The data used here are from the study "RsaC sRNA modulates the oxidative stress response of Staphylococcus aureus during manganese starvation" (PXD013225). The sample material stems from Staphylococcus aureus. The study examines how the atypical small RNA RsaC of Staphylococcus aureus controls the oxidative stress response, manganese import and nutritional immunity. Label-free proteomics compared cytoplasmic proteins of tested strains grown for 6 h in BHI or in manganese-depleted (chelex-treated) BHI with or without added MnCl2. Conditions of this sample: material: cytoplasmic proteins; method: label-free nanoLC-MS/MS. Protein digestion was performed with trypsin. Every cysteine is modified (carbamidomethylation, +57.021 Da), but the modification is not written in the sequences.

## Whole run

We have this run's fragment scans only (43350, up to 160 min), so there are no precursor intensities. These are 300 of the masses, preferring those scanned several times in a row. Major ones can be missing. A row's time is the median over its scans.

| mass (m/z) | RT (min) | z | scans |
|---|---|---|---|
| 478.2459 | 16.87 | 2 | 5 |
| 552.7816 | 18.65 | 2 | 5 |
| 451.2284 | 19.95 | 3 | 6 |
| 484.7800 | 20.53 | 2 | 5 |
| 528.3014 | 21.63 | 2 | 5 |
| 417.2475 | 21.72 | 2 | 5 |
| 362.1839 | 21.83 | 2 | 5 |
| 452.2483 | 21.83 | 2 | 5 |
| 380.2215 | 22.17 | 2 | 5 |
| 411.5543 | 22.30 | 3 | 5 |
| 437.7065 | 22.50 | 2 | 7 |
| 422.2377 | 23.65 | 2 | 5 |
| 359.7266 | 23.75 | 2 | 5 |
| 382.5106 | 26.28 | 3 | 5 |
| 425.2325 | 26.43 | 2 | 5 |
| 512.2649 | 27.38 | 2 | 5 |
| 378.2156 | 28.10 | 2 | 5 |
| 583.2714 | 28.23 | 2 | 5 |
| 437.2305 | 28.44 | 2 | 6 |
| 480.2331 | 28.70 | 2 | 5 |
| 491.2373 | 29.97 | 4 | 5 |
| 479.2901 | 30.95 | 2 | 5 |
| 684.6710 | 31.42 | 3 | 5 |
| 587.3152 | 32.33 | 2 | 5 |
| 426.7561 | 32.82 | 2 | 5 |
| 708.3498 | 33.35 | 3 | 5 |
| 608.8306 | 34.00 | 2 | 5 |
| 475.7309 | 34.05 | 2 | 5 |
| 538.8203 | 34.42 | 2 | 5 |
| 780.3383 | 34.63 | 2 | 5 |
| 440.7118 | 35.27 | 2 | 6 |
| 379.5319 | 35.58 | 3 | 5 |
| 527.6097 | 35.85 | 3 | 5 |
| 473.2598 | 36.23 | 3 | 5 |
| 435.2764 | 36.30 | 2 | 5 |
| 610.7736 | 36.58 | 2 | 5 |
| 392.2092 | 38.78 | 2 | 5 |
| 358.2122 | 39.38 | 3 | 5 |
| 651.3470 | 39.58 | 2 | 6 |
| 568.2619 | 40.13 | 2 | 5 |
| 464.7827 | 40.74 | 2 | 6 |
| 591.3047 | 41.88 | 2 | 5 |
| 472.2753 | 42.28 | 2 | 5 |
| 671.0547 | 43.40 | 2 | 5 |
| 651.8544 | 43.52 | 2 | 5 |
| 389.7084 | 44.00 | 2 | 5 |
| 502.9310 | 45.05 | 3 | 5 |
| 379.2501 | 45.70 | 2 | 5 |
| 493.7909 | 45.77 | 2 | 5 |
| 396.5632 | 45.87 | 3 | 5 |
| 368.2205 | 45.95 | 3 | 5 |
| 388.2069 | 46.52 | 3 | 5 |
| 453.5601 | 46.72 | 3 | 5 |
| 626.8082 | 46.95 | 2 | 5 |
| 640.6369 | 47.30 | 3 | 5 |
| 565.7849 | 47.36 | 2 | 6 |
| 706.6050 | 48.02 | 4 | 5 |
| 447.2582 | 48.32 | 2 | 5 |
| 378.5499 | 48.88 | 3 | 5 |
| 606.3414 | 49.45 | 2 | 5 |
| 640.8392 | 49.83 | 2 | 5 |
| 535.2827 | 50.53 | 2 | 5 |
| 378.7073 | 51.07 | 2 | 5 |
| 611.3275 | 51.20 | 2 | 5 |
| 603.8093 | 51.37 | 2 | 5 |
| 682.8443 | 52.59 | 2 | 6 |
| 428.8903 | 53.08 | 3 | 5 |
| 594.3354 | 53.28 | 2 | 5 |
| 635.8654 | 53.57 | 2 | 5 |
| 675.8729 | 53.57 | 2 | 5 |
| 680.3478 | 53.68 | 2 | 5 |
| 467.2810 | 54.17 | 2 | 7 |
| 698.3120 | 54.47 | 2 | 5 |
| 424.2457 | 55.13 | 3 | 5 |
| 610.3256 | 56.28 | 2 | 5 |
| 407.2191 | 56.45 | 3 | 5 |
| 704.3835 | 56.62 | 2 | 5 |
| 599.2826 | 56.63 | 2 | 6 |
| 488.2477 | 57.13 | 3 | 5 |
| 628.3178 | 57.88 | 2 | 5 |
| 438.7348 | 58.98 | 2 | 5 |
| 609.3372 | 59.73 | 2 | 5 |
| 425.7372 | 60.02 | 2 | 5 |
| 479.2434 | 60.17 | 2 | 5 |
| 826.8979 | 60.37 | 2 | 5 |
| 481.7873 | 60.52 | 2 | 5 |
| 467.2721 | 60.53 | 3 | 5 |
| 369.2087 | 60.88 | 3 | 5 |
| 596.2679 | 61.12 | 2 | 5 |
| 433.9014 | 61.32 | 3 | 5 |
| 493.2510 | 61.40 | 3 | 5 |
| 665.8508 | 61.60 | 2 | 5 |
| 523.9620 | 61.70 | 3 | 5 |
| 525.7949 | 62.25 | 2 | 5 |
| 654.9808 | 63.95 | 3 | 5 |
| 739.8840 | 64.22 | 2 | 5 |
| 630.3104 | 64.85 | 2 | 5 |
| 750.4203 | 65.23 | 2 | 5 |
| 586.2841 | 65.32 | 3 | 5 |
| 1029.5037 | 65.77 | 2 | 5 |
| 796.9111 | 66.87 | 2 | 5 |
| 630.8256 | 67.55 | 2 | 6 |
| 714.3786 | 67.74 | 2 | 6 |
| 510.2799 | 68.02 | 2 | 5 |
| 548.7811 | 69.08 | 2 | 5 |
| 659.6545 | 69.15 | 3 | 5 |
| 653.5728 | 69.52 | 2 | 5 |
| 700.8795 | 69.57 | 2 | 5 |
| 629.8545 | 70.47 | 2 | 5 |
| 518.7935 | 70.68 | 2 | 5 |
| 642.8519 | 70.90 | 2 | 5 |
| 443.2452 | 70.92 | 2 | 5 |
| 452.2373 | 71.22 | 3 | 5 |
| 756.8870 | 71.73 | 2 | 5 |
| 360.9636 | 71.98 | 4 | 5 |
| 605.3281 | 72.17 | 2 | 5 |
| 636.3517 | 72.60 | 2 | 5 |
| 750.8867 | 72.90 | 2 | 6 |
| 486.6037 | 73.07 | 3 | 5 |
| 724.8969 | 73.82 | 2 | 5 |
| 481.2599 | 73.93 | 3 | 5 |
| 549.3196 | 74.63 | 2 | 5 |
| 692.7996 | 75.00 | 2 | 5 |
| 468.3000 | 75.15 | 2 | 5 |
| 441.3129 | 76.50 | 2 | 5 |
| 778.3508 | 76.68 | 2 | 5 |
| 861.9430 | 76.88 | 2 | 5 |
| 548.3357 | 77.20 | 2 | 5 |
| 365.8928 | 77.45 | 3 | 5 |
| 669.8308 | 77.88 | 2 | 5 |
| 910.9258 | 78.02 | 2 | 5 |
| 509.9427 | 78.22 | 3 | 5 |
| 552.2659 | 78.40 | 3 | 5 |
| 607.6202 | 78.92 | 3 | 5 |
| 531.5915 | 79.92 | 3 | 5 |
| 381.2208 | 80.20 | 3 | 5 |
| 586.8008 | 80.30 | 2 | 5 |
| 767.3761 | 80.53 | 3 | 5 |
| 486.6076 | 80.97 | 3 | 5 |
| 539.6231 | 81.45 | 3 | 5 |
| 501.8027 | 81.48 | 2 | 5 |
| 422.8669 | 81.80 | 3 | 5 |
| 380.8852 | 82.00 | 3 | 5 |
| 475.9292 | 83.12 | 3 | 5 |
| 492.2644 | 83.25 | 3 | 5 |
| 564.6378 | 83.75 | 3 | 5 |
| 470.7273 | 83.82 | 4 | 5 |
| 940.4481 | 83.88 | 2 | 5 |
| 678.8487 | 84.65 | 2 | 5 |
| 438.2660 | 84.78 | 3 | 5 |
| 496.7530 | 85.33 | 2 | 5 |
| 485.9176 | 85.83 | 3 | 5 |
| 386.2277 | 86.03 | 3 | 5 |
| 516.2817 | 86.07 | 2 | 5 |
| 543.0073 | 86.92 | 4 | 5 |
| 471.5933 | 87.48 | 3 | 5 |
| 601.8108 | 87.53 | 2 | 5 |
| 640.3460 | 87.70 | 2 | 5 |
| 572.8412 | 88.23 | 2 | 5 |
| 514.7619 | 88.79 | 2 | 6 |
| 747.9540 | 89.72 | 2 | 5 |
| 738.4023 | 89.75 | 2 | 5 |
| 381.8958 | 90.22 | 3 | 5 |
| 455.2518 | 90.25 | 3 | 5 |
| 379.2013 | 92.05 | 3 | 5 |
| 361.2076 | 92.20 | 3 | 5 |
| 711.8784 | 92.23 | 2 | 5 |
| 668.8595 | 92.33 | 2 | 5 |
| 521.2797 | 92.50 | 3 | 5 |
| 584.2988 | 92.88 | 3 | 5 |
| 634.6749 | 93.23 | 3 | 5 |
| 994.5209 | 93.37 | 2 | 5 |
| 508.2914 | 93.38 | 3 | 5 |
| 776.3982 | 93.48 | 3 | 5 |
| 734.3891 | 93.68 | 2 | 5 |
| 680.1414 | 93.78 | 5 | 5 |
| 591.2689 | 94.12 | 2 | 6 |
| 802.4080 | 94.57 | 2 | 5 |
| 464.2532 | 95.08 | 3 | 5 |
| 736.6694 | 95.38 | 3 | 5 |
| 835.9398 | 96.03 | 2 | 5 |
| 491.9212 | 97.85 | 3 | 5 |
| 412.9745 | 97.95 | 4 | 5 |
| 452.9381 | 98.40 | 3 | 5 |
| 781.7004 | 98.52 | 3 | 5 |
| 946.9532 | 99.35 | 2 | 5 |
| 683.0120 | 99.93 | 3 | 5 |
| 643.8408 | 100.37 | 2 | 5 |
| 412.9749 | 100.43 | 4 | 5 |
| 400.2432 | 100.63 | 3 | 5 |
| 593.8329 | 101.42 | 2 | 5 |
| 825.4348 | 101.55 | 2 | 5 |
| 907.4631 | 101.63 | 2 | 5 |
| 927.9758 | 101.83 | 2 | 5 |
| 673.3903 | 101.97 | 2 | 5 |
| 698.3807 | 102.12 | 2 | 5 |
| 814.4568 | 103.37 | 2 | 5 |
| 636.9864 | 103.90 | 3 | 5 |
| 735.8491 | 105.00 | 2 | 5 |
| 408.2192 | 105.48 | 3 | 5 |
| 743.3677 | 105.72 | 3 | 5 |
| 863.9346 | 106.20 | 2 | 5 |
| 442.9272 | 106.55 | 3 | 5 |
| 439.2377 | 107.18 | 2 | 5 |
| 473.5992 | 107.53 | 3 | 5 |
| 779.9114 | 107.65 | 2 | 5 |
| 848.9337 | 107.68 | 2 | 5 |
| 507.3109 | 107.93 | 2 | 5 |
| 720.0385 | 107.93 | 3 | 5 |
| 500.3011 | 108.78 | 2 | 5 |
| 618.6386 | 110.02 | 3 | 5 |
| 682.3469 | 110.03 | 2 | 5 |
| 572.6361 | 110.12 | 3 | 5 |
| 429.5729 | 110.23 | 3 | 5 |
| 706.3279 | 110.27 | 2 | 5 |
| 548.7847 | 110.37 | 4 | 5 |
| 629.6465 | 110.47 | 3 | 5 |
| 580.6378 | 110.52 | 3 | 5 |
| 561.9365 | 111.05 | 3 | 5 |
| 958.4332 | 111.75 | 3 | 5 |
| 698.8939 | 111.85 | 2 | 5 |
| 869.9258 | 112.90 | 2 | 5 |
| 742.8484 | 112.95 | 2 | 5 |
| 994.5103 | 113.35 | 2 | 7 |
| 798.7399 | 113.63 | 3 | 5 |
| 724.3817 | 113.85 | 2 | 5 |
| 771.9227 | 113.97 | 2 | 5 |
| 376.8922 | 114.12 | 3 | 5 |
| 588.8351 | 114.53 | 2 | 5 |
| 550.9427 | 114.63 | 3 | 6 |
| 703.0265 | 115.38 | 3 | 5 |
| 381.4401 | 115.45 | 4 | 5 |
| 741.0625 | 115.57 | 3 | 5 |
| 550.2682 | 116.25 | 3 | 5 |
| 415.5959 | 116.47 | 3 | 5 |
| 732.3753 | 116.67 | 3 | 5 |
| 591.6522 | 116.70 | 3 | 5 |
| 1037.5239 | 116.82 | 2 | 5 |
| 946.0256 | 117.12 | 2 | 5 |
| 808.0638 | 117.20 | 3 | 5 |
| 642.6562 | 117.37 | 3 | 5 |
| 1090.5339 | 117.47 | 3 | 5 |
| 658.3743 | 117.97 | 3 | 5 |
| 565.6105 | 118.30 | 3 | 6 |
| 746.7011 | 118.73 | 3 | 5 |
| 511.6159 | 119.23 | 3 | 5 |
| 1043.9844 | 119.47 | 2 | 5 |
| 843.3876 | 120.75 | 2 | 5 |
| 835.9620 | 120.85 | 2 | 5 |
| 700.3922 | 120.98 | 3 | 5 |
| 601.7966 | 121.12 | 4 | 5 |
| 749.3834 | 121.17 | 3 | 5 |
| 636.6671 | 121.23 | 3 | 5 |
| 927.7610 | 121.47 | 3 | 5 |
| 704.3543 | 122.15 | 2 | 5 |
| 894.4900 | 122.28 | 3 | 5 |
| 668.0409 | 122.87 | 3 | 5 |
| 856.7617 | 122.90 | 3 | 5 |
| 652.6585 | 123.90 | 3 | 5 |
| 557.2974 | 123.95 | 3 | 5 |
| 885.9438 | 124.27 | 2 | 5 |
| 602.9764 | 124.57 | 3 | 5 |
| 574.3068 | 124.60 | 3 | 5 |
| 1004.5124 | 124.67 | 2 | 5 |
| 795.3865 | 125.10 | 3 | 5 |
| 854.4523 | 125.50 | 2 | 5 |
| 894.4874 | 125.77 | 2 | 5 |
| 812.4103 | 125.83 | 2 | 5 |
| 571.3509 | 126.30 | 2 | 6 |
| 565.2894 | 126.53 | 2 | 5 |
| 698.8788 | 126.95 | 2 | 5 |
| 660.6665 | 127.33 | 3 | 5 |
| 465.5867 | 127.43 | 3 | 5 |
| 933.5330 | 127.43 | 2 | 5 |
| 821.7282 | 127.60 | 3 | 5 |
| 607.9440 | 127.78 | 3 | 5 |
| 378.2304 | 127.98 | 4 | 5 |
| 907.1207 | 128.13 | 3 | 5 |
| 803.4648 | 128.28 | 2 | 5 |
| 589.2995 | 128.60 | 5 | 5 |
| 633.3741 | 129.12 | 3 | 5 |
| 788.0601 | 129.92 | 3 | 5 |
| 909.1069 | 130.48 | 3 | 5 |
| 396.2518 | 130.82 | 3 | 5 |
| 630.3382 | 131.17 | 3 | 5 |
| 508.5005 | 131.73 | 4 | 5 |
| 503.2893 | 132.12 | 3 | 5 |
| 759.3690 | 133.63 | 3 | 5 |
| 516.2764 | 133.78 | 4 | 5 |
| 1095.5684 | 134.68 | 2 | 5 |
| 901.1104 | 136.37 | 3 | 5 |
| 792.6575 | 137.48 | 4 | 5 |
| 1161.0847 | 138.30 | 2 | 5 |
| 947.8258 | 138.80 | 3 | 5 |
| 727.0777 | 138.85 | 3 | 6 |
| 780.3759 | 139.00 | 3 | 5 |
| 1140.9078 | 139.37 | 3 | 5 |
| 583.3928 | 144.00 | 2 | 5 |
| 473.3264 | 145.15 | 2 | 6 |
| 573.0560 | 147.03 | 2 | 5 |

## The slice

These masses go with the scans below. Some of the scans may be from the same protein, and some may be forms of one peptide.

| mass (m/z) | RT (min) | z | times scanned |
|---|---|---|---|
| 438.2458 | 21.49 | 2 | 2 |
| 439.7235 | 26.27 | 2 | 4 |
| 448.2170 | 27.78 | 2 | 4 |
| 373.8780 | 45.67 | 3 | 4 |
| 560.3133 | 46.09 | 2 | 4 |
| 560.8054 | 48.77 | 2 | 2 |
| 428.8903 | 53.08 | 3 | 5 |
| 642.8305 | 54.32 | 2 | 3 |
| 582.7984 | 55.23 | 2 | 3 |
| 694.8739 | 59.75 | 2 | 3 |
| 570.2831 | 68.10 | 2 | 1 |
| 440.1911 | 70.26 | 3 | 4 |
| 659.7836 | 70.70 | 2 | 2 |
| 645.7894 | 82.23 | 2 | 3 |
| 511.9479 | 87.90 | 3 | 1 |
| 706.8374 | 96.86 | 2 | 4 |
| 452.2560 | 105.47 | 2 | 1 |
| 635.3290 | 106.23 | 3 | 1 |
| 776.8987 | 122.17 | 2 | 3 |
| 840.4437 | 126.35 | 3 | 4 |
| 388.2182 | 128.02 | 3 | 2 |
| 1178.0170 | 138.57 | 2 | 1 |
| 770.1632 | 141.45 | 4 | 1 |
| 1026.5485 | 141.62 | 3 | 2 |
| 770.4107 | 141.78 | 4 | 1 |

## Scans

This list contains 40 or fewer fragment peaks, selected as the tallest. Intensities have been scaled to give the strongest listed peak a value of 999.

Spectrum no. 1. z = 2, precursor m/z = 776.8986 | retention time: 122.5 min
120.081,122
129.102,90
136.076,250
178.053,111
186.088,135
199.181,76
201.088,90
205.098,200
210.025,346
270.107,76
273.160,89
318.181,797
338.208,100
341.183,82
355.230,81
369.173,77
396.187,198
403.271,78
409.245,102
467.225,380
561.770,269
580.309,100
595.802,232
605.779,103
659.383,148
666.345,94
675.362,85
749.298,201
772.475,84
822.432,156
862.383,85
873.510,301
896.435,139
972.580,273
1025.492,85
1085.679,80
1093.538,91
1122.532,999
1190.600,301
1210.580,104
Potential peptides:
1. FGILPETEYEINK: almost certain
Source protein: TIGR01741 family protein (EIH03_04930, A0AB37XUN3)
Marked peaks: {"120.081": "Imm-F", "129.102": "y1-18", "136.076": "Imm-Y", "205.098": "b2", "318.181": "b3", "561.770": "y9^2", "666.345": "y5", "749.298": "internal PETEYE", "896.435": "y7", "1122.532": "y9"}

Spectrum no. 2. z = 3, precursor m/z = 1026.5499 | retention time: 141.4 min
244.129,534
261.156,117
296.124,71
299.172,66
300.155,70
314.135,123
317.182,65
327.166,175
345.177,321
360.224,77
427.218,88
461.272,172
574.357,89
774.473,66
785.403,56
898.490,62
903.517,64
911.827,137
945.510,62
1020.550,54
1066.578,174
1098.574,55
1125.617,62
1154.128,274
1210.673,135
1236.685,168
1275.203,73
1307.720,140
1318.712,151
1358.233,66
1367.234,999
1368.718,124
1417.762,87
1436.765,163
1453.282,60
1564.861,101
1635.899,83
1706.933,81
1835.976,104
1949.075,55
Potential peptides:
1. TAATPSEIGSTLIEAAKEAGIYESLLTVNK: almost certain
Source protein: Succinate--CoA ligase [ADP-forming] subunit alpha (sucD, P66866)
Marked peaks: {"244.129": "b3", "261.156": "y2", "296.124": "internal PSE-18", "300.155": "internal EIG", "314.135": "internal PSE", "317.182": "a4", "327.166": "b4-18", "345.177": "b4", "360.224": "y3", "427.218": "internal PSEI", "461.272": "y4", "574.357": "y5", "774.473": "y7", "903.517": "y8", "945.510": "y27^3", "1020.550": "precursor-18^3", "1066.578": "y9", "1125.617": "y21^2", "1154.128": "y22^2", "1210.673": "y23^2", "1236.685": "y11", "1307.720": "y12", "1318.712": "y25^2", "1358.233": "y26-18^2", "1367.234": "y26^2", "1417.762": "y27^2", "1436.765": "y13", "1453.282": "y28^2", "1564.861": "y14", "1635.899": "y15", "1706.933": "y16", "1835.976": "y17", "1949.075": "y18"}

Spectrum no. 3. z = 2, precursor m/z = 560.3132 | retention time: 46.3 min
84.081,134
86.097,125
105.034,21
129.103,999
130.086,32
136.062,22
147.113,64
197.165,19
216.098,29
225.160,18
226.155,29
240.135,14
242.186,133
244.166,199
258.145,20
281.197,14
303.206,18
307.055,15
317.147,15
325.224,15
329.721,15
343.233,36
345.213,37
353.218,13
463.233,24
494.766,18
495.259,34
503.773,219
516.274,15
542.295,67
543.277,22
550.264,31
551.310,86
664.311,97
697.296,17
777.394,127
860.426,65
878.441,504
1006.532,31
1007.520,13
Potential peptides:
1. IKTLNSCGVK: almost certain
Source protein: Succinate--CoA ligase [ADP-forming] subunit alpha (sucD, P66866)
Marked peaks: {"84.081": "Imm-K-17", "86.097": "Imm-L/I", "129.103": "y1-18", "130.086": "y1-17", "147.113": "y1", "225.160": "b2-17", "242.186": "b2", "303.206": "y3", "325.224": "b3-18", "343.233": "b3", "463.233": "y4", "494.766": "y9-18^2", "495.259": "y9-17^2", "503.773": "y9^2", "550.264": "y5", "551.310": "precursor-18^2", "664.311": "y6", "777.394": "y7", "860.426": "y8-18", "878.441": "y8", "1006.532": "y9"}

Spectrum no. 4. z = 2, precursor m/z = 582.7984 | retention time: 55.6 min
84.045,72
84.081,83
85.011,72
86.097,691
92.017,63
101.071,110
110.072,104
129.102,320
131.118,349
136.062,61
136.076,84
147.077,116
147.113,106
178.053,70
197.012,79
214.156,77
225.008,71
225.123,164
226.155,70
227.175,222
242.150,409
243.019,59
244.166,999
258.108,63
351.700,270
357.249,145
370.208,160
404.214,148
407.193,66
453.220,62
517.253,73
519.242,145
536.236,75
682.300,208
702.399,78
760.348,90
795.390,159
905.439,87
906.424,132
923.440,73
Potential peptides:
1. LQQLYDKEQ: almost certain
Source protein: DUF177 domain-containing protein (GAY51_10840, A0A6A9H183)
Marked peaks: {"84.045": "Imm-E-18", "84.081": "Imm-K-17", "86.097": "Imm-L/I", "101.071": "Imm-Q", "136.076": "Imm-Y", "147.077": "y1", "214.156": "a2", "225.123": "b2-17", "242.150": "b2", "258.108": "y2-18", "370.208": "b3", "404.214": "y3", "407.193": "internal YDK", "453.220": "y7-18^2", "517.253": "y8-18^2", "519.242": "y4", "536.236": "internal YDKE", "682.300": "y5", "795.390": "y6", "905.439": "y7-18", "906.424": "y7-17", "923.440": "y7"}

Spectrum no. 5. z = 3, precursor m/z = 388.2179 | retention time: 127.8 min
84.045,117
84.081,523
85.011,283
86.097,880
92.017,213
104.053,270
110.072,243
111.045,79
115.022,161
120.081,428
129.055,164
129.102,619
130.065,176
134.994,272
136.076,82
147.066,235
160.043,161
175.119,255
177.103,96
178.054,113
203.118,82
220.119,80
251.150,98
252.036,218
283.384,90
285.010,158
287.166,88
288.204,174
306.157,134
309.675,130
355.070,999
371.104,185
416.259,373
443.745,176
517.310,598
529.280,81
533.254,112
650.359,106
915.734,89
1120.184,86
Potential peptides:
1. MKWSITQIR: about even
2. MKWSITQLR: about even
Leucine and isoleucine cannot be told apart here.
Source protein: DUF177 domain-containing protein (GAY51_10840, A0A6A9H183)
Marked peaks for the first candidate: {"84.045": "Imm-Q-17", "84.081": "Imm-K-17", "86.097": "Imm-L/I", "104.053": "Imm-M", "175.119": "y1", "288.204": "y2", "416.259": "y3", "443.745": "y7-17^2", "517.310": "y4", "533.254": "b4"}

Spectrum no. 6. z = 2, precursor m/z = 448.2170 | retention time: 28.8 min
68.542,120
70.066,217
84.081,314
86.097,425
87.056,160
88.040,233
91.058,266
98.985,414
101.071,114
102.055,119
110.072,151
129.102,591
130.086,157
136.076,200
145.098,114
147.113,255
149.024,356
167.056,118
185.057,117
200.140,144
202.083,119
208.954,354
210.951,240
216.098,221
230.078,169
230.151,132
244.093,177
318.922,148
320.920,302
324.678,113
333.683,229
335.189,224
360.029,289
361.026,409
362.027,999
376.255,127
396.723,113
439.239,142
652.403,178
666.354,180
Potential peptides:
1. NDPLDGHK: highly likely
Source protein: Cytosolic protein (G0Y31_07045, A0A6G4N4Y9)
Marked peaks: {"70.066": "Imm-P", "84.081": "Imm-K-17", "86.097": "Imm-L/I", "87.056": "a1", "88.040": "Imm-D", "110.072": "Imm-H", "129.102": "y1-18", "130.086": "y1-17", "147.113": "y1", "202.083": "a2", "230.078": "b2", "324.678": "y6-18^2", "333.683": "y6^2", "666.354": "y6"}

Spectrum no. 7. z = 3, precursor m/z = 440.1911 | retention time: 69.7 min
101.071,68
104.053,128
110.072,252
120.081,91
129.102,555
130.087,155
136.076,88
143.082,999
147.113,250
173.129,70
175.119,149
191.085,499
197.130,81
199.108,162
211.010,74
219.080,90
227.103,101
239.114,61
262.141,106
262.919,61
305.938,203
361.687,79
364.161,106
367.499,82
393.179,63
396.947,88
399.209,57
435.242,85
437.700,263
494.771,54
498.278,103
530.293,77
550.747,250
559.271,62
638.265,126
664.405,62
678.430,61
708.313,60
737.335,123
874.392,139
Potential peptides:
1. SMPEHVNMMDK: almost certain
Source protein: Cytosolic protein (G0Y31_07045, A0A6G4N4Y9)
Marked peaks: {"104.053": "Imm-M", "110.072": "Imm-H", "129.102": "y1-18", "130.087": "y1-17", "147.113": "y1", "191.085": "a2", "219.080": "b2", "262.141": "y2", "364.161": "internal PEH", "367.499": "y9^3", "393.179": "y3", "437.700": "y7^2", "550.747": "y9^2", "638.265": "y5", "708.313": "internal PEHVNM", "737.335": "y6", "874.392": "y7"}

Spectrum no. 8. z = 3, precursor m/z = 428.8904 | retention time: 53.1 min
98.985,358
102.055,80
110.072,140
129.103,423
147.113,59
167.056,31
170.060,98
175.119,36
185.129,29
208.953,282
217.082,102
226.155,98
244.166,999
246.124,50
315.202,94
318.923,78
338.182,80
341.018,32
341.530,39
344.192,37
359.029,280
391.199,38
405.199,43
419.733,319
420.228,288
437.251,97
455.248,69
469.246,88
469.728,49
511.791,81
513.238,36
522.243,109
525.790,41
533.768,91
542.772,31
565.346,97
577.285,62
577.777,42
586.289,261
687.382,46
Potential peptides:
1. IKEREAVSHES: highly likely
Source protein: Probable quinol oxidase subunit 1 (qoxB, Q99V37)
Marked peaks: {"102.055": "Imm-E", "110.072": "Imm-H", "217.082": "y2-18", "513.238": "y9-18^2", "522.243": "y9^2", "525.790": "b9^2", "577.285": "y10-18^2", "577.777": "y10-17^2", "586.289": "y10^2"}

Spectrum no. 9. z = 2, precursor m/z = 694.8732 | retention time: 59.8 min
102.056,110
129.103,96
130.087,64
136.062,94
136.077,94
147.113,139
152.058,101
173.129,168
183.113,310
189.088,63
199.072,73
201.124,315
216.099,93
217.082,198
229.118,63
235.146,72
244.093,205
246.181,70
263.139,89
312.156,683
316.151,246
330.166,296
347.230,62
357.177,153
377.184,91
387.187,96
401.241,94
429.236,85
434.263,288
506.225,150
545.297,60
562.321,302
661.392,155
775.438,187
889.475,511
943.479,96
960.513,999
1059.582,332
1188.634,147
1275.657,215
Potential peptides:
1. ISEVANNVQSTVK: almost certain
Source protein: Uncharacterized protein (TMSFP482_11110, A0A5S9C3Y4)
Marked peaks: {"102.056": "Imm-E", "129.103": "y1-18", "130.087": "y1-17", "147.113": "y1", "173.129": "a2", "183.113": "b2-18", "189.088": "internal ST", "199.072": "internal SE-18", "201.124": "b2", "216.099": "internal QS", "217.082": "internal SE", "229.118": "internal EV", "246.181": "y2", "312.156": "b3-18", "316.151": "internal SEV", "330.166": "b3", "347.230": "y3", "387.187": "internal SEVA", "401.241": "a4", "429.236": "b4", "434.263": "y4", "545.297": "y5-17", "562.321": "y5", "661.392": "y6", "775.438": "y7", "889.475": "y8", "943.479": "y9-17", "960.513": "y9", "1059.582": "y10", "1188.634": "y11", "1275.657": "y12"}

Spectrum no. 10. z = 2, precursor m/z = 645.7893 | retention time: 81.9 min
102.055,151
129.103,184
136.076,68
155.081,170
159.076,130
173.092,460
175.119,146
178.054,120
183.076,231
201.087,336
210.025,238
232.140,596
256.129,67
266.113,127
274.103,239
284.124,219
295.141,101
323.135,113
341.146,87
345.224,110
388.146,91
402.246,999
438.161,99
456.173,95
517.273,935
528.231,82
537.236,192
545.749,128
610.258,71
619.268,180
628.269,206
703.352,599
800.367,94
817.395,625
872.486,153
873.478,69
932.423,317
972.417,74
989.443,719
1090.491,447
Potential peptides:
1. EATGDNWDGLGR: almost certain
Source protein: Probable quinol oxidase subunit 1 (qoxB, Q99V37)
Marked peaks: {"102.055": "a1", "159.076": "internal TG", "173.092": "a2", "175.119": "y1", "183.076": "b2-18", "201.087": "b2", "232.140": "y2", "274.103": "internal TGD", "284.124": "b3-18", "341.146": "b4-18", "345.224": "y3", "388.146": "internal TGDN", "402.246": "y4", "456.173": "b5-18", "517.273": "y5", "537.236": "y10-17^2", "545.749": "y10^2", "703.352": "y6", "800.367": "y7-17", "817.395": "y7", "932.423": "y8", "972.417": "y9-17", "989.443": "y9", "1090.491": "y10"}

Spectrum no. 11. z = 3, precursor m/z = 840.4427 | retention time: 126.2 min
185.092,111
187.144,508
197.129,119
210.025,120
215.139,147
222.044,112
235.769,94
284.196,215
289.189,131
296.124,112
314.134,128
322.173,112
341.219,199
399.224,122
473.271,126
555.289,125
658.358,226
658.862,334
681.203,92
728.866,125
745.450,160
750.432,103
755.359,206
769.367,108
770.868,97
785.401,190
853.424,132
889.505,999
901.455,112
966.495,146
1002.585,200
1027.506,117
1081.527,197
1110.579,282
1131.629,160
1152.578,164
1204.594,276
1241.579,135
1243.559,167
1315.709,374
Potential peptides:
1. TLNSCGVKTAATPSEIGSTLIEAAK: highly likely
Source protein: Succinate--CoA ligase [ADP-forming] subunit alpha (sucD, P66866)
Marked peaks: {"185.092": "internal PS", "187.144": "a2", "197.129": "b2-18", "215.139": "b2", "289.189": "y3", "296.124": "internal PSE-18", "314.134": "internal PSE", "658.358": "y13^2", "658.862": "y13^2 M+1", "745.450": "y7", "889.505": "y9", "1002.585": "y10", "1131.629": "y11", "1204.594": "b12", "1315.709": "y13"}

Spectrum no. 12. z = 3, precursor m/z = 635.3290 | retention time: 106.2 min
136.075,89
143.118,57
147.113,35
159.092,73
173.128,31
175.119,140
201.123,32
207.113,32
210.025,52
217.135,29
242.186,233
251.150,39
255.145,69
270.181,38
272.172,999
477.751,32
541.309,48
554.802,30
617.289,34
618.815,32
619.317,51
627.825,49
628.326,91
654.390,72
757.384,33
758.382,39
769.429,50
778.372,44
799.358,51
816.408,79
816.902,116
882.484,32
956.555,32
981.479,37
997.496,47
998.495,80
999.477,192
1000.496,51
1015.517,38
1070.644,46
Potential peptides: unidentified

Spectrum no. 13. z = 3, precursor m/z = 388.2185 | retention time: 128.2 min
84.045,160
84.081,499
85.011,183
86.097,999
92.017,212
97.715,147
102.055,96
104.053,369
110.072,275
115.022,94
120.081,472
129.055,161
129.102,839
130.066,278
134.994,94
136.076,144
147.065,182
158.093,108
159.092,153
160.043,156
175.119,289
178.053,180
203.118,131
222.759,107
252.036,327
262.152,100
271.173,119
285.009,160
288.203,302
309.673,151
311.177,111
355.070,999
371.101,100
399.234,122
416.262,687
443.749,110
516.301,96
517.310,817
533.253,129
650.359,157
Potential peptides:
1. MKWSITQIR: about even
2. MKWSITQLR: about even
Leucine and isoleucine cannot be told apart here.
Source protein: DUF177 domain-containing protein (GAY51_10840, A0A6A9H183)
Marked peaks for the first candidate: {"84.045": "Imm-Q-17", "84.081": "Imm-K-17", "86.097": "Imm-L/I", "104.053": "Imm-M", "158.093": "y1-17", "159.092": "Imm-W", "175.119": "y1", "271.173": "y2-17", "288.203": "y2", "399.234": "y3-17", "416.262": "y3", "443.749": "y7-17^2", "516.301": "y8^2", "517.310": "y4", "533.253": "b4"}

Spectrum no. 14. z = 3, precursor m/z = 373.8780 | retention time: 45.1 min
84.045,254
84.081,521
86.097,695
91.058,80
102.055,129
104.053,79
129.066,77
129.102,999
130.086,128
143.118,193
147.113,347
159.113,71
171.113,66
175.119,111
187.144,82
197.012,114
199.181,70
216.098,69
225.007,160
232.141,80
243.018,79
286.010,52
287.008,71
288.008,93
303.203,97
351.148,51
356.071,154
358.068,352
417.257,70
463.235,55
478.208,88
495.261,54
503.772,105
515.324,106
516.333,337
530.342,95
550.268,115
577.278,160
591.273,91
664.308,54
Same neutral mass as scan 3, in a different charge state. Shared peaks include scan 3's y1, y3, y4, y5, y6 and y9^2.
Potential peptides:
1. IKTLNSCGVK: almost certain
Source protein: Succinate--CoA ligase [ADP-forming] subunit alpha (sucD, P66866)
Marked peaks: {"84.081": "Imm-K-17", "86.097": "Imm-L/I", "129.102": "y1-18", "130.086": "y1-17", "147.113": "y1", "303.203": "y3", "463.235": "y4", "495.261": "y9-17^2", "503.772": "y9^2", "550.268": "y5", "664.308": "y6"}

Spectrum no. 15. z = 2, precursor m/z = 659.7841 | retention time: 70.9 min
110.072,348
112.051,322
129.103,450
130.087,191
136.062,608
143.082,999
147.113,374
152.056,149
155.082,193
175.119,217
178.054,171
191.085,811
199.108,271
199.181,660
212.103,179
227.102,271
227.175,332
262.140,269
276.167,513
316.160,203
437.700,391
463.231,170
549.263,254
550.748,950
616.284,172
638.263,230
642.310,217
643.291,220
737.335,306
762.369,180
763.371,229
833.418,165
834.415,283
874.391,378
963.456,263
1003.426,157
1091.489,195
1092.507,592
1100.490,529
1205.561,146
The same neutral mass as scan 7, in a different charge state. The peaks in common include scan 7's y1, y2, y5, y6, y7, y7^2 and y9^2.
Potential peptides:
1. SMPEHVNMMDK: almost certain
Source protein: Cytosolic protein (G0Y31_07045, A0A6G4N4Y9)
Marked peaks: {"110.072": "Imm-H", "129.103": "y1-18", "130.087": "y1-17", "147.113": "y1", "191.085": "a2", "262.140": "y2", "437.700": "y7^2", "463.231": "internal PEHV", "550.748": "y9^2", "638.263": "y5", "737.335": "y6", "874.391": "y7", "1003.426": "y8", "1100.490": "y9"}

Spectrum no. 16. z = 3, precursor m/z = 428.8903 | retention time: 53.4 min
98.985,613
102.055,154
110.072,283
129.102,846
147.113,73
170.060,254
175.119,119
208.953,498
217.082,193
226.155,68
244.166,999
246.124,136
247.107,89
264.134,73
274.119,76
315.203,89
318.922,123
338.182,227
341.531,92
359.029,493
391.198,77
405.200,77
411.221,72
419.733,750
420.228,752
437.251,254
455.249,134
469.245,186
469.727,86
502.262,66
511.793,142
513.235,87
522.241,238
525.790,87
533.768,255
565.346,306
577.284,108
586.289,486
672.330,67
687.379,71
The same precursor as scan 8 and at about the same time. Recurring here: that scan's b9^2, y9^2 and y10^2.
Potential peptides:
1. IKEREAVSHES: highly likely
Source protein: Probable quinol oxidase subunit 1 (qoxB, Q99V37)
Marked peaks: {"102.055": "Imm-E", "110.072": "Imm-H", "217.082": "y2-18", "391.198": "y10^3", "513.235": "y9-18^2", "522.241": "y9^2", "525.790": "b9^2", "577.284": "y10-18^2", "586.289": "y10^2"}

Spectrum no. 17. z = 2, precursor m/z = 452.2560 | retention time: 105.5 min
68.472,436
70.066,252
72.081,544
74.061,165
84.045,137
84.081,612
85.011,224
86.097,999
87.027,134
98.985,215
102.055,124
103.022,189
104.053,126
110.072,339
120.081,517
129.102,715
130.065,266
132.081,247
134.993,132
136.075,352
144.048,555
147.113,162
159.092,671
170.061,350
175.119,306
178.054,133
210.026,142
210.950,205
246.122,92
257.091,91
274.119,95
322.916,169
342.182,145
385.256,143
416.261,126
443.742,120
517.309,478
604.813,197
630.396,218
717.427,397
Potential peptides:
1. WSITQIR: about even
2. WSITQLR: about even
Leucine and isoleucine cannot be told apart here.
Source protein: DUF177 domain-containing protein (GAY51_10840, A0A6A9H183)
Marked peaks for the first candidate: {"74.061": "Imm-T", "84.045": "Imm-Q-17", "86.097": "Imm-L/I", "159.092": "Imm-W", "175.119": "y1", "246.122": "a2", "274.119": "b2", "416.261": "y3", "443.742": "precursor-17^2", "517.309": "y4", "630.396": "y5", "717.427": "y6"}

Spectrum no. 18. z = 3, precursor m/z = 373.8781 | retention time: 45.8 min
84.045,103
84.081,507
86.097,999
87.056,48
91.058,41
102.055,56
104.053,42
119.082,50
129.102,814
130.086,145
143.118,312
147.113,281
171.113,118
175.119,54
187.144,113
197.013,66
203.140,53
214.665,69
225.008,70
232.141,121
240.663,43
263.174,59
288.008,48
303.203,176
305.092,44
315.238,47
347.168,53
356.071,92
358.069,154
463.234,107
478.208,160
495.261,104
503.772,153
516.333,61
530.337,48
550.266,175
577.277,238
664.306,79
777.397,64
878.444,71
The same precursor as scan 14. Recurring here: that scan's y1, y3, y4, y5, y6 and y9^2.
Potential peptides:
1. IKTLNSCGVK: almost certain
Source protein: Succinate--CoA ligase [ADP-forming] subunit alpha (sucD, P66866)
Marked peaks: {"84.081": "Imm-K-17", "86.097": "Imm-L/I", "87.056": "Imm-N", "129.102": "y1-18", "130.086": "y1-17", "147.113": "y1", "303.203": "y3", "305.092": "internal SCG", "315.238": "a3", "463.234": "y4", "495.261": "y9-17^2", "503.772": "y9^2", "550.266": "y5", "664.306": "y6", "777.397": "y7", "878.444": "y8"}

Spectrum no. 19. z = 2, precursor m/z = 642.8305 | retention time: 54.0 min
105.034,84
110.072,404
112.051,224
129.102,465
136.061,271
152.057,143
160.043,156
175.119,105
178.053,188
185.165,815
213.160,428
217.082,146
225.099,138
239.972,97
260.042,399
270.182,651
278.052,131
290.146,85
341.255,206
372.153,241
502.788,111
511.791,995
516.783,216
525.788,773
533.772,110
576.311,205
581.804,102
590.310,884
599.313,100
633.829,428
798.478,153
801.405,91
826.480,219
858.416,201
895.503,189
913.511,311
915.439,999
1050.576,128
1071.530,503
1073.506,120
Potential peptides:
1. IKEREAVSHES: highly likely
Source protein: Probable quinol oxidase subunit 1 (qoxB, Q99V37)
Marked peaks: {"110.072": "Imm-H", "217.082": "y2-18", "372.153": "y3", "516.783": "b9-18^2", "525.788": "b9^2", "590.310": "b10^2", "633.829": "precursor-18^2", "826.480": "b7", "895.503": "b8-18", "913.511": "b8", "1050.576": "b9"}

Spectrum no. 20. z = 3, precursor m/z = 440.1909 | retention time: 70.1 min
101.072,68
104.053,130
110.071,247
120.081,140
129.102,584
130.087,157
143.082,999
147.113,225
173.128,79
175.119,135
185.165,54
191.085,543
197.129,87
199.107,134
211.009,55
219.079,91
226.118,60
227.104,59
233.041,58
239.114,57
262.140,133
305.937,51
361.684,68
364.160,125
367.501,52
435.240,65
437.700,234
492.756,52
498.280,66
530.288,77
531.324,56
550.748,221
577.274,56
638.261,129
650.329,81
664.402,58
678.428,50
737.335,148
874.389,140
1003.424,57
Same precursor as scan 7 and at about the same time. Shared peaks include that scan's y1, y2, y5, y6, y7, y7^2, y9^2 and y9^3.
Potential peptides:
1. SMPEHVNMMDK: almost certain
Source protein: Cytosolic protein (G0Y31_07045, A0A6G4N4Y9)
Marked peaks: {"104.053": "Imm-M", "110.071": "Imm-H", "129.102": "y1-18", "130.087": "y1-17", "147.113": "y1", "191.085": "a2", "199.107": "internal PE-28", "219.079": "b2", "227.104": "internal PE", "262.140": "y2", "364.160": "internal PEH", "367.501": "y9^3", "437.700": "y7^2", "550.748": "y9^2", "577.274": "internal PEHVN", "638.261": "y5", "737.335": "y6", "874.389": "y7", "1003.424": "y8"}

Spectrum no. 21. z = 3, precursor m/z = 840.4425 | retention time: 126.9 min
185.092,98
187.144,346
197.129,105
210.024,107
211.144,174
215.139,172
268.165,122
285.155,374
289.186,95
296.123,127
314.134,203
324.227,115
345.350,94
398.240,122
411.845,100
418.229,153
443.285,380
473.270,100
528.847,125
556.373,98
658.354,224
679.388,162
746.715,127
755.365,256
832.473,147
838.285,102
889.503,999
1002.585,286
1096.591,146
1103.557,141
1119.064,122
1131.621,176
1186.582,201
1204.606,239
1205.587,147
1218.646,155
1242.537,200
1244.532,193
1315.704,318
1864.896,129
The same precursor as scan 11. Shared peaks include scan 11's b2, b12, y3, y9, y10, y11, y13 and y13^2.
Potential peptides:
1. TLNSCGVKTAATPSEIGSTLIEAAK: highly likely
Source protein: Succinate--CoA ligase [ADP-forming] subunit alpha (sucD, P66866)
Marked peaks: {"185.092": "internal PS", "187.144": "a2", "197.129": "b2-18", "215.139": "b2", "289.186": "y3", "296.123": "internal PSE-18", "314.134": "internal PSE", "418.229": "y4", "658.354": "y13^2", "832.473": "y8", "889.503": "y9", "1002.585": "y10", "1103.557": "b11", "1131.621": "y11", "1186.582": "b12-18", "1204.606": "b12", "1218.646": "y12", "1315.704": "y13"}

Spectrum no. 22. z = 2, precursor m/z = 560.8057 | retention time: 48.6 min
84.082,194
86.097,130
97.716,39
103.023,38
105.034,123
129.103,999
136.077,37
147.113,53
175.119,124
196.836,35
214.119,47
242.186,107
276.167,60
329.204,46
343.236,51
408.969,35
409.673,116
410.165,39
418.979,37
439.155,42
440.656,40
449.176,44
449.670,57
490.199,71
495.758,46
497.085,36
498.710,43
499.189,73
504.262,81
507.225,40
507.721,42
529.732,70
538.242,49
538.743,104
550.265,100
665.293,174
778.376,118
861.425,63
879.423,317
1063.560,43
Relative to scan 18, the neutral mass is about 0.98 Da heavier. Recurring here: scan 18's y1 and y5. Shifted by that mass, divided by the ion's charge: that scan's y6 to 665.293, y7 to 778.376, y8 to 879.423, y9^2 to 504.262.
Potential peptides:
1. IKTLN[Deamidated]SCGVK: almost certain
Source protein: Succinate--CoA ligase [ADP-forming] subunit alpha (sucD, P66866)
Marked peaks: {"84.082": "Imm-K-17", "86.097": "Imm-L/I", "129.103": "y1-18", "147.113": "y1", "242.186": "b2", "343.236": "b3", "504.262": "y9^2", "550.265": "y5", "665.293": "y6", "778.376": "y7", "879.423": "y8"}

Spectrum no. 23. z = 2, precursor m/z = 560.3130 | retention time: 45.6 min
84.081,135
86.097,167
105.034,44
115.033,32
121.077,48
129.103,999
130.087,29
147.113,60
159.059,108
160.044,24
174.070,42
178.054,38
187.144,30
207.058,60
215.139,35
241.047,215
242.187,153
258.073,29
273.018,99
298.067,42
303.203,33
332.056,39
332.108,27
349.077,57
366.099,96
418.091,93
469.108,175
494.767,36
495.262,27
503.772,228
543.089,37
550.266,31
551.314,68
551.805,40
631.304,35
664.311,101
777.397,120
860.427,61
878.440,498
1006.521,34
Same precursor as scan 3. Recurring here: that scan's b2, y1, y3, y5, y6, y7, y8 and y9^2.
Potential peptides:
1. IKTLNSCGVK: almost certain
Source protein: Succinate--CoA ligase [ADP-forming] subunit alpha (sucD, P66866)
Marked peaks: {"84.081": "Imm-K-17", "86.097": "Imm-L/I", "129.103": "y1-18", "130.087": "y1-17", "147.113": "y1", "242.187": "b2", "303.203": "y3", "494.767": "y9-18^2", "495.262": "y9-17^2", "503.772": "y9^2", "550.266": "y5", "551.314": "precursor-18^2", "551.805": "precursor-17^2", "664.311": "y6", "777.397": "y7", "860.427": "y8-18", "878.440": "y8"}

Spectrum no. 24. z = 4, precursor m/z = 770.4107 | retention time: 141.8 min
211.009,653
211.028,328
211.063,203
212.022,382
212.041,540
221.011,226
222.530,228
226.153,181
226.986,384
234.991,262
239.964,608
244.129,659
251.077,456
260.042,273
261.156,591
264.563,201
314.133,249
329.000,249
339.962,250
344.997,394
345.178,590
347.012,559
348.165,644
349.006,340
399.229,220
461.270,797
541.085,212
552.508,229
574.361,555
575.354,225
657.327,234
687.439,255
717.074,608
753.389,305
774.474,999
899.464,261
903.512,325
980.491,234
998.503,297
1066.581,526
Potential peptides:
1. TAATPSEIGSTLIEAAKEAGIYESLLTVNK selected as M+1: highly likely
Source protein: Succinate--CoA ligase [ADP-forming] subunit alpha (sucD, P66866)
Marked peaks: {"244.129": "b3", "261.156": "y2", "314.133": "internal PSE", "345.178": "b4", "461.270": "y4", "574.361": "y5", "687.439": "y6", "774.474": "y7", "903.512": "y8", "1066.581": "y9"}

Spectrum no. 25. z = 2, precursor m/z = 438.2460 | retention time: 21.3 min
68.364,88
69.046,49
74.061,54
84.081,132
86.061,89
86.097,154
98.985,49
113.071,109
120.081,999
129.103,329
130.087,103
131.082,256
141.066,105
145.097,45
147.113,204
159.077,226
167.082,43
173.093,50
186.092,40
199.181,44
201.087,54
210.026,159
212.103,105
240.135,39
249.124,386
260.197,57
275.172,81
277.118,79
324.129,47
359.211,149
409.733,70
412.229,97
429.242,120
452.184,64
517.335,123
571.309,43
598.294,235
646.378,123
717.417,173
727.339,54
Potential peptides:
1. GTAEEKIK: almost certain
Source protein: Succinate--CoA ligase [ADP-forming] subunit alpha (sucD, P66866)
Marked peaks: {"74.061": "Imm-T", "84.081": "Imm-K-17", "86.097": "Imm-L/I", "129.103": "y1-18", "130.087": "y1-17", "131.082": "a2", "141.066": "b2-18", "145.097": "internal TA-28", "147.113": "y1", "159.077": "b2", "173.093": "internal TA", "201.087": "internal AE", "212.103": "b3-18", "260.197": "y2", "359.211": "y6^2", "409.733": "y7^2", "429.242": "precursor-18^2", "517.335": "y4", "646.378": "y5", "717.417": "y6"}
Another precursor seems to contribute: FEGEHGAK, charge 2, m/z 437.71; its peaks: y3 275.172, b2 277.118, y4 412.229, y6 598.294, y7 727.339

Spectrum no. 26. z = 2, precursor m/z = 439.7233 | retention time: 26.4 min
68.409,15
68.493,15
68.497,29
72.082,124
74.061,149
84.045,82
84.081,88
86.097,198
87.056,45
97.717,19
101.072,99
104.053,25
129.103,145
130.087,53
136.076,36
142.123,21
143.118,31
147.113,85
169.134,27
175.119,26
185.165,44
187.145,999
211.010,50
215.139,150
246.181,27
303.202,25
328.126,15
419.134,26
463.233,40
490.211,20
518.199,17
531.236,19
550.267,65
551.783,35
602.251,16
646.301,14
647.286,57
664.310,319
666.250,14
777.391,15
Relative to scan 23, this peptide measures about 241.18 Da lighter. Recurring here: scan 23's y1, y3, y5, y6 and y7.
Potential peptides:
1. TLNSCGVK: almost certain
Source protein: Succinate--CoA ligase [ADP-forming] subunit alpha (sucD, P66866)
Marked peaks: {"72.082": "Imm-V", "74.061": "a1", "84.081": "Imm-K-17", "86.097": "Imm-L/I", "87.056": "Imm-N", "129.103": "y1-18", "130.087": "y1-17", "147.113": "y1", "187.145": "a2", "215.139": "b2", "246.181": "y2", "303.202": "y3", "419.134": "internal NSCG", "463.233": "y4", "550.267": "y5", "646.301": "y6-18", "647.286": "y6-17", "664.310": "y6", "777.391": "y7"}

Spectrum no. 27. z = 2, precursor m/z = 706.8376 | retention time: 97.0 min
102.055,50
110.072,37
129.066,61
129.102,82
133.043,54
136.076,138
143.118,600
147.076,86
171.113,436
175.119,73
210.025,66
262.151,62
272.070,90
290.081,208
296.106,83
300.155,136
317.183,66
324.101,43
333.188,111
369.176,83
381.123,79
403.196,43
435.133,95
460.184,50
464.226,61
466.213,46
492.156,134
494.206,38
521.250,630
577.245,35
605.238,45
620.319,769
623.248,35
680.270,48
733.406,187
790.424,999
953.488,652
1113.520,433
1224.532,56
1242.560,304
Potential peptides:
1. AVECYGIVGMASR: almost certain
Source protein: Uncharacterized protein (TMSFP482_11110, A0A5S9C3Y4)
Marked peaks: {"102.055": "Imm-E", "133.043": "Imm-C(cam)", "136.076": "Imm-Y", "143.118": "a2", "171.113": "b2", "175.119": "y1", "262.151": "y2", "272.070": "internal EC-18", "290.081": "internal EC", "296.106": "internal CY-28", "300.155": "b3", "324.101": "internal CY", "333.188": "y3", "381.123": "internal CYG", "460.184": "b4", "464.226": "y4", "494.206": "internal CYGI", "521.250": "y5", "605.238": "b5-18", "620.319": "y6", "623.248": "b5", "680.270": "b6", "733.406": "y7", "790.424": "y8", "953.488": "y9", "1113.520": "y10", "1242.560": "y11"}

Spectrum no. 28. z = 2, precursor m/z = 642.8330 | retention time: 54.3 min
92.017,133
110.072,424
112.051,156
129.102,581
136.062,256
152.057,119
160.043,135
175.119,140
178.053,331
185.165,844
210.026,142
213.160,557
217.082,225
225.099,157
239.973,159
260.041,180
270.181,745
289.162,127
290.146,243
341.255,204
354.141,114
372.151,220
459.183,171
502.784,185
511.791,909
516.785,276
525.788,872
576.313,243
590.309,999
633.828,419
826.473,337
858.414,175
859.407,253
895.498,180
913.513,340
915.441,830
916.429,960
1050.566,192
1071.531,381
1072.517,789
The same precursor as scan 19 and at about the same time. Recurring here: that scan's b7, b8, b9, b9^2, b10^2 and y3.
Potential peptides:
1. IKEREAVSHES: highly likely
Source protein: Probable quinol oxidase subunit 1 (qoxB, Q99V37)
Marked peaks: {"110.072": "Imm-H", "217.082": "y2-18", "354.141": "y3-18", "372.151": "y3", "459.183": "y4", "516.785": "b9-18^2", "525.788": "b9^2", "590.309": "b10^2", "633.828": "precursor-18^2", "826.473": "b7", "895.498": "b8-18", "913.513": "b8", "1050.566": "b9"}

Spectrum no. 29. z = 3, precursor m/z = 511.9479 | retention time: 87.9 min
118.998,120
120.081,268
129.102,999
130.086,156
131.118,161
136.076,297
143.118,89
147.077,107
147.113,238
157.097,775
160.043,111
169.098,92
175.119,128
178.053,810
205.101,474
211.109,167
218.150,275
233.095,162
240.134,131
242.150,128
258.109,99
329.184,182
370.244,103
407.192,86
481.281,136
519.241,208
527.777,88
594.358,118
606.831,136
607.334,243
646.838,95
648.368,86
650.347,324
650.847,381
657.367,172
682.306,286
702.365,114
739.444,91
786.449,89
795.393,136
Relative to scan 4, the neutral mass is about 369.24 Da heavier. Recurring here: that scan's b2, y1, y4, y5 and y6. Shifted by that mass: scan 4's b3 to 739.444 (b6 here).
Potential peptides:
1. LQKLQQLYDKEQ: almost certain
Source protein: DUF177 domain-containing protein (GAY51_10840, A0A6A9H183)
Marked peaks: {"136.076": "Imm-Y", "147.077": "y1", "242.150": "b2", "258.109": "y2-18", "370.244": "b3", "407.192": "internal YDK", "519.241": "y4", "594.358": "b5-17", "646.838": "y10^2", "682.306": "y5", "702.365": "y11-17^2", "739.444": "b6", "795.393": "y6"}

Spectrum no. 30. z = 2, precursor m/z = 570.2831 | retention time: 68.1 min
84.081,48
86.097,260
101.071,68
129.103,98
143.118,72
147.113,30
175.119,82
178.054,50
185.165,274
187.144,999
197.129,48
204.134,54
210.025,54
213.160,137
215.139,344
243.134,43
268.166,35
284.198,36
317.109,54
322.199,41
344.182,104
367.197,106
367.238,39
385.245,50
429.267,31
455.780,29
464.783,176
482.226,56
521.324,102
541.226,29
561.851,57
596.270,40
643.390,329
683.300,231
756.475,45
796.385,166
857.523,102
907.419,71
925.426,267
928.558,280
Potential peptides:
1. TLEISNDYGK: almost certain
Source protein: Uncharacterized protein (TMSFP482_11110, A0A5S9C3Y4)
Marked peaks: {"84.081": "Imm-K-17", "86.097": "Imm-L/I", "129.103": "y1-18", "147.113": "y1", "187.144": "a2", "197.129": "b2-18", "204.134": "y2", "215.139": "b2", "243.134": "internal LE", "317.109": "internal SND", "344.182": "b3", "367.197": "y3", "482.226": "y4", "596.270": "y5", "683.300": "y6", "796.385": "y7", "907.419": "y8-18", "925.426": "y8"}

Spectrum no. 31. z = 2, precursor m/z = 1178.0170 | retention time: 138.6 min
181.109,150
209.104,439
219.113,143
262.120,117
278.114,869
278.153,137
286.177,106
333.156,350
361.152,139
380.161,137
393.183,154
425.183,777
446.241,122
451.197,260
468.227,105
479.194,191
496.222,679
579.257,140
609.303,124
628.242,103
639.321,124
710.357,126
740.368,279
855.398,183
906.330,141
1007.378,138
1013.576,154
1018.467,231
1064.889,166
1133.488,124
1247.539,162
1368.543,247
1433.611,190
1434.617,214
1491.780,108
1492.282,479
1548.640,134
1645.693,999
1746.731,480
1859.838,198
Potential peptides:
1. YNFAITPDWNDYDTFVDMK: almost certain
Source protein: Probable quinol oxidase subunit 1 (qoxB, Q99V37)
Marked peaks: {"219.113": "internal FA", "262.120": "internal NF", "278.114": "b2", "278.153": "y2", "286.177": "internal AIT", "333.156": "internal NFA", "393.183": "y3", "425.183": "b3", "446.241": "internal NFAI", "468.227": "a4", "479.194": "b4-17", "496.222": "b4", "609.303": "b5", "628.242": "internal PDWND", "639.321": "y5", "710.357": "b6", "740.368": "y6", "855.398": "y7", "1018.467": "y8", "1133.488": "y9", "1247.539": "y10", "1433.611": "y11", "1434.617": "y11 M+1", "1548.640": "y12", "1645.693": "y13", "1746.731": "y14", "1859.838": "y15"}

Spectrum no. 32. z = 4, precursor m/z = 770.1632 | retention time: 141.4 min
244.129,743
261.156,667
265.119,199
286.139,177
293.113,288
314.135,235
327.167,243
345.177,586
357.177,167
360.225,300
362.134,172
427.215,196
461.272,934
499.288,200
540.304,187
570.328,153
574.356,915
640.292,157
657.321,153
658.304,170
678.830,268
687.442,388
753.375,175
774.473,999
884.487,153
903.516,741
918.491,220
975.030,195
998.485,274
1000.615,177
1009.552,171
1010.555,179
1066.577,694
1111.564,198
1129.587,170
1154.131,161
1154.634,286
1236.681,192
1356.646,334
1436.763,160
Same neutral mass as scan 2, in a different charge state and at about the same time. Shared peaks include scan 2's y4, y5, y7, y8, y9, y11, y13 and y22^2.
Potential peptides:
1. TAATPSEIGSTLIEAAKEAGIYESLLTVNK: almost certain
Source protein: Succinate--CoA ligase [ADP-forming] subunit alpha (sucD, P66866)
Marked peaks: {"244.129": "b3", "261.156": "y2", "265.119": "internal YE-28", "286.139": "internal TPS", "293.113": "internal YE", "314.135": "internal PSE", "327.167": "b4-18", "345.177": "b4", "357.177": "internal ATPS", "360.225": "y3", "461.272": "y4", "574.356": "y5", "640.292": "b7-18", "658.304": "b7", "687.442": "y6", "753.375": "b8-18", "774.473": "y7", "903.516": "y8", "918.491": "y17^2", "975.030": "y18^2", "998.485": "b11-18", "1066.577": "y9", "1111.564": "b12-18", "1154.131": "y22^2", "1154.634": "y22^2 M+1", "1236.681": "y11", "1436.763": "y13"}

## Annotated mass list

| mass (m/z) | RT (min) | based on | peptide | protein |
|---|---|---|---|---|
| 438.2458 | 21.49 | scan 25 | GTAEEKIK | sucD |
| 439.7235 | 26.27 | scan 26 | TLNSCGVK | sucD |
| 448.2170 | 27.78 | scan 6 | NDPLDGHK | Cytosolic protein (A0A6G4N4Y9) |
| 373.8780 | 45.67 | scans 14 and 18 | IKTLNSCGVK | sucD |
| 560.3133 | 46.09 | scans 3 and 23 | IKTLNSCGVK | sucD |
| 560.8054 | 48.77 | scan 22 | IKTLN[Deamidated]SCGVK | sucD |
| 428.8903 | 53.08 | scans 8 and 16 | IKEREAVSHES | qoxB |
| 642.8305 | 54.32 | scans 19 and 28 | IKEREAVSHES | qoxB |
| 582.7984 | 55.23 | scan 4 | LQQLYDKEQ | DUF177 domain-containing protein (A0A6A9H183) |
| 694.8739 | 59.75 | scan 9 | ISEVANNVQSTVK | Uncharacterized protein (A0A5S9C3Y4) |
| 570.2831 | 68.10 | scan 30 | TLEISNDYGK | Uncharacterized protein (A0A5S9C3Y4) |
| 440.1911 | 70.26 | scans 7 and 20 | SMPEHVNMMDK | Cytosolic protein (A0A6G4N4Y9) |
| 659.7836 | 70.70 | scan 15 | SMPEHVNMMDK | Cytosolic protein (A0A6G4N4Y9) |
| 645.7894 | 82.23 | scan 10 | EATGDNWDGLGR | qoxB |
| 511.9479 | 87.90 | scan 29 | LQKLQQLYDKEQ | DUF177 domain-containing protein (A0A6A9H183) |
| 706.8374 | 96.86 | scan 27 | AVECYGIVGMASR | Uncharacterized protein (A0A5S9C3Y4) |
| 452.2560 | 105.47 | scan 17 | WSITQIR (I or L uncertain) | DUF177 domain-containing protein (A0A6A9H183) |
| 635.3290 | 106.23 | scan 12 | no label | - |
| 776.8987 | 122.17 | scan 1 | FGILPETEYEINK | TIGR01741 family protein (A0AB37XUN3) |
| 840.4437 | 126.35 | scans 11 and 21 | TLNSCGVKTAATPSEIGSTLIEAAK | sucD |
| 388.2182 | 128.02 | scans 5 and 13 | MKWSITQIR (I or L uncertain) | DUF177 domain-containing protein (A0A6A9H183) |
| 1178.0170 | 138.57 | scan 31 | YNFAITPDWNDYDTFVDMK | qoxB |
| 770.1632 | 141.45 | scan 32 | TAATPSEIGSTLIEAAKEAGIYESLLTVNK | sucD |
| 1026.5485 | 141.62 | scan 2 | TAATPSEIGSTLIEAAKEAGIYESLLTVNK | sucD |
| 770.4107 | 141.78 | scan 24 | TAATPSEIGSTLIEAAKEAGIYESLLTVNK selected as M+1 | sucD |

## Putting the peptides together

- Scans 2, 3, 11, 14, 18, 21, 22, 23, 24, 25, 26 and 32: 5 peptides of Succinate--CoA ligase [ADP-forming] subunit alpha (sucD, P66866). These scans cover residues 257-302 of its 302 residues.
- Scans 4, 5, 13, 17 and 29: 4 peptides of DUF177 domain-containing protein (GAY51_10840, A0A6A9H183). These scans cover residues 1-9 and 174-185 of its 185 residues.
- Scans 6, 7, 15 and 20: 2 peptides of Cytosolic protein (G0Y31_07045, A0A6G4N4Y9). These scans cover residues 19-26 and 120-130 of its 173 residues.
- Scans 8, 10, 16, 19, 28 and 31: 3 peptides of Probable quinol oxidase subunit 1 (qoxB, Q99V37). These scans cover residues 522-533, 547-565 and 652-662 of its 662 residues.
- Scans 9, 27 and 30: 3 peptides of Uncharacterized protein (TMSFP482_11110, A0A5S9C3Y4). These scans cover residues 2-11, 27-39 and 82-94 of its 124 residues.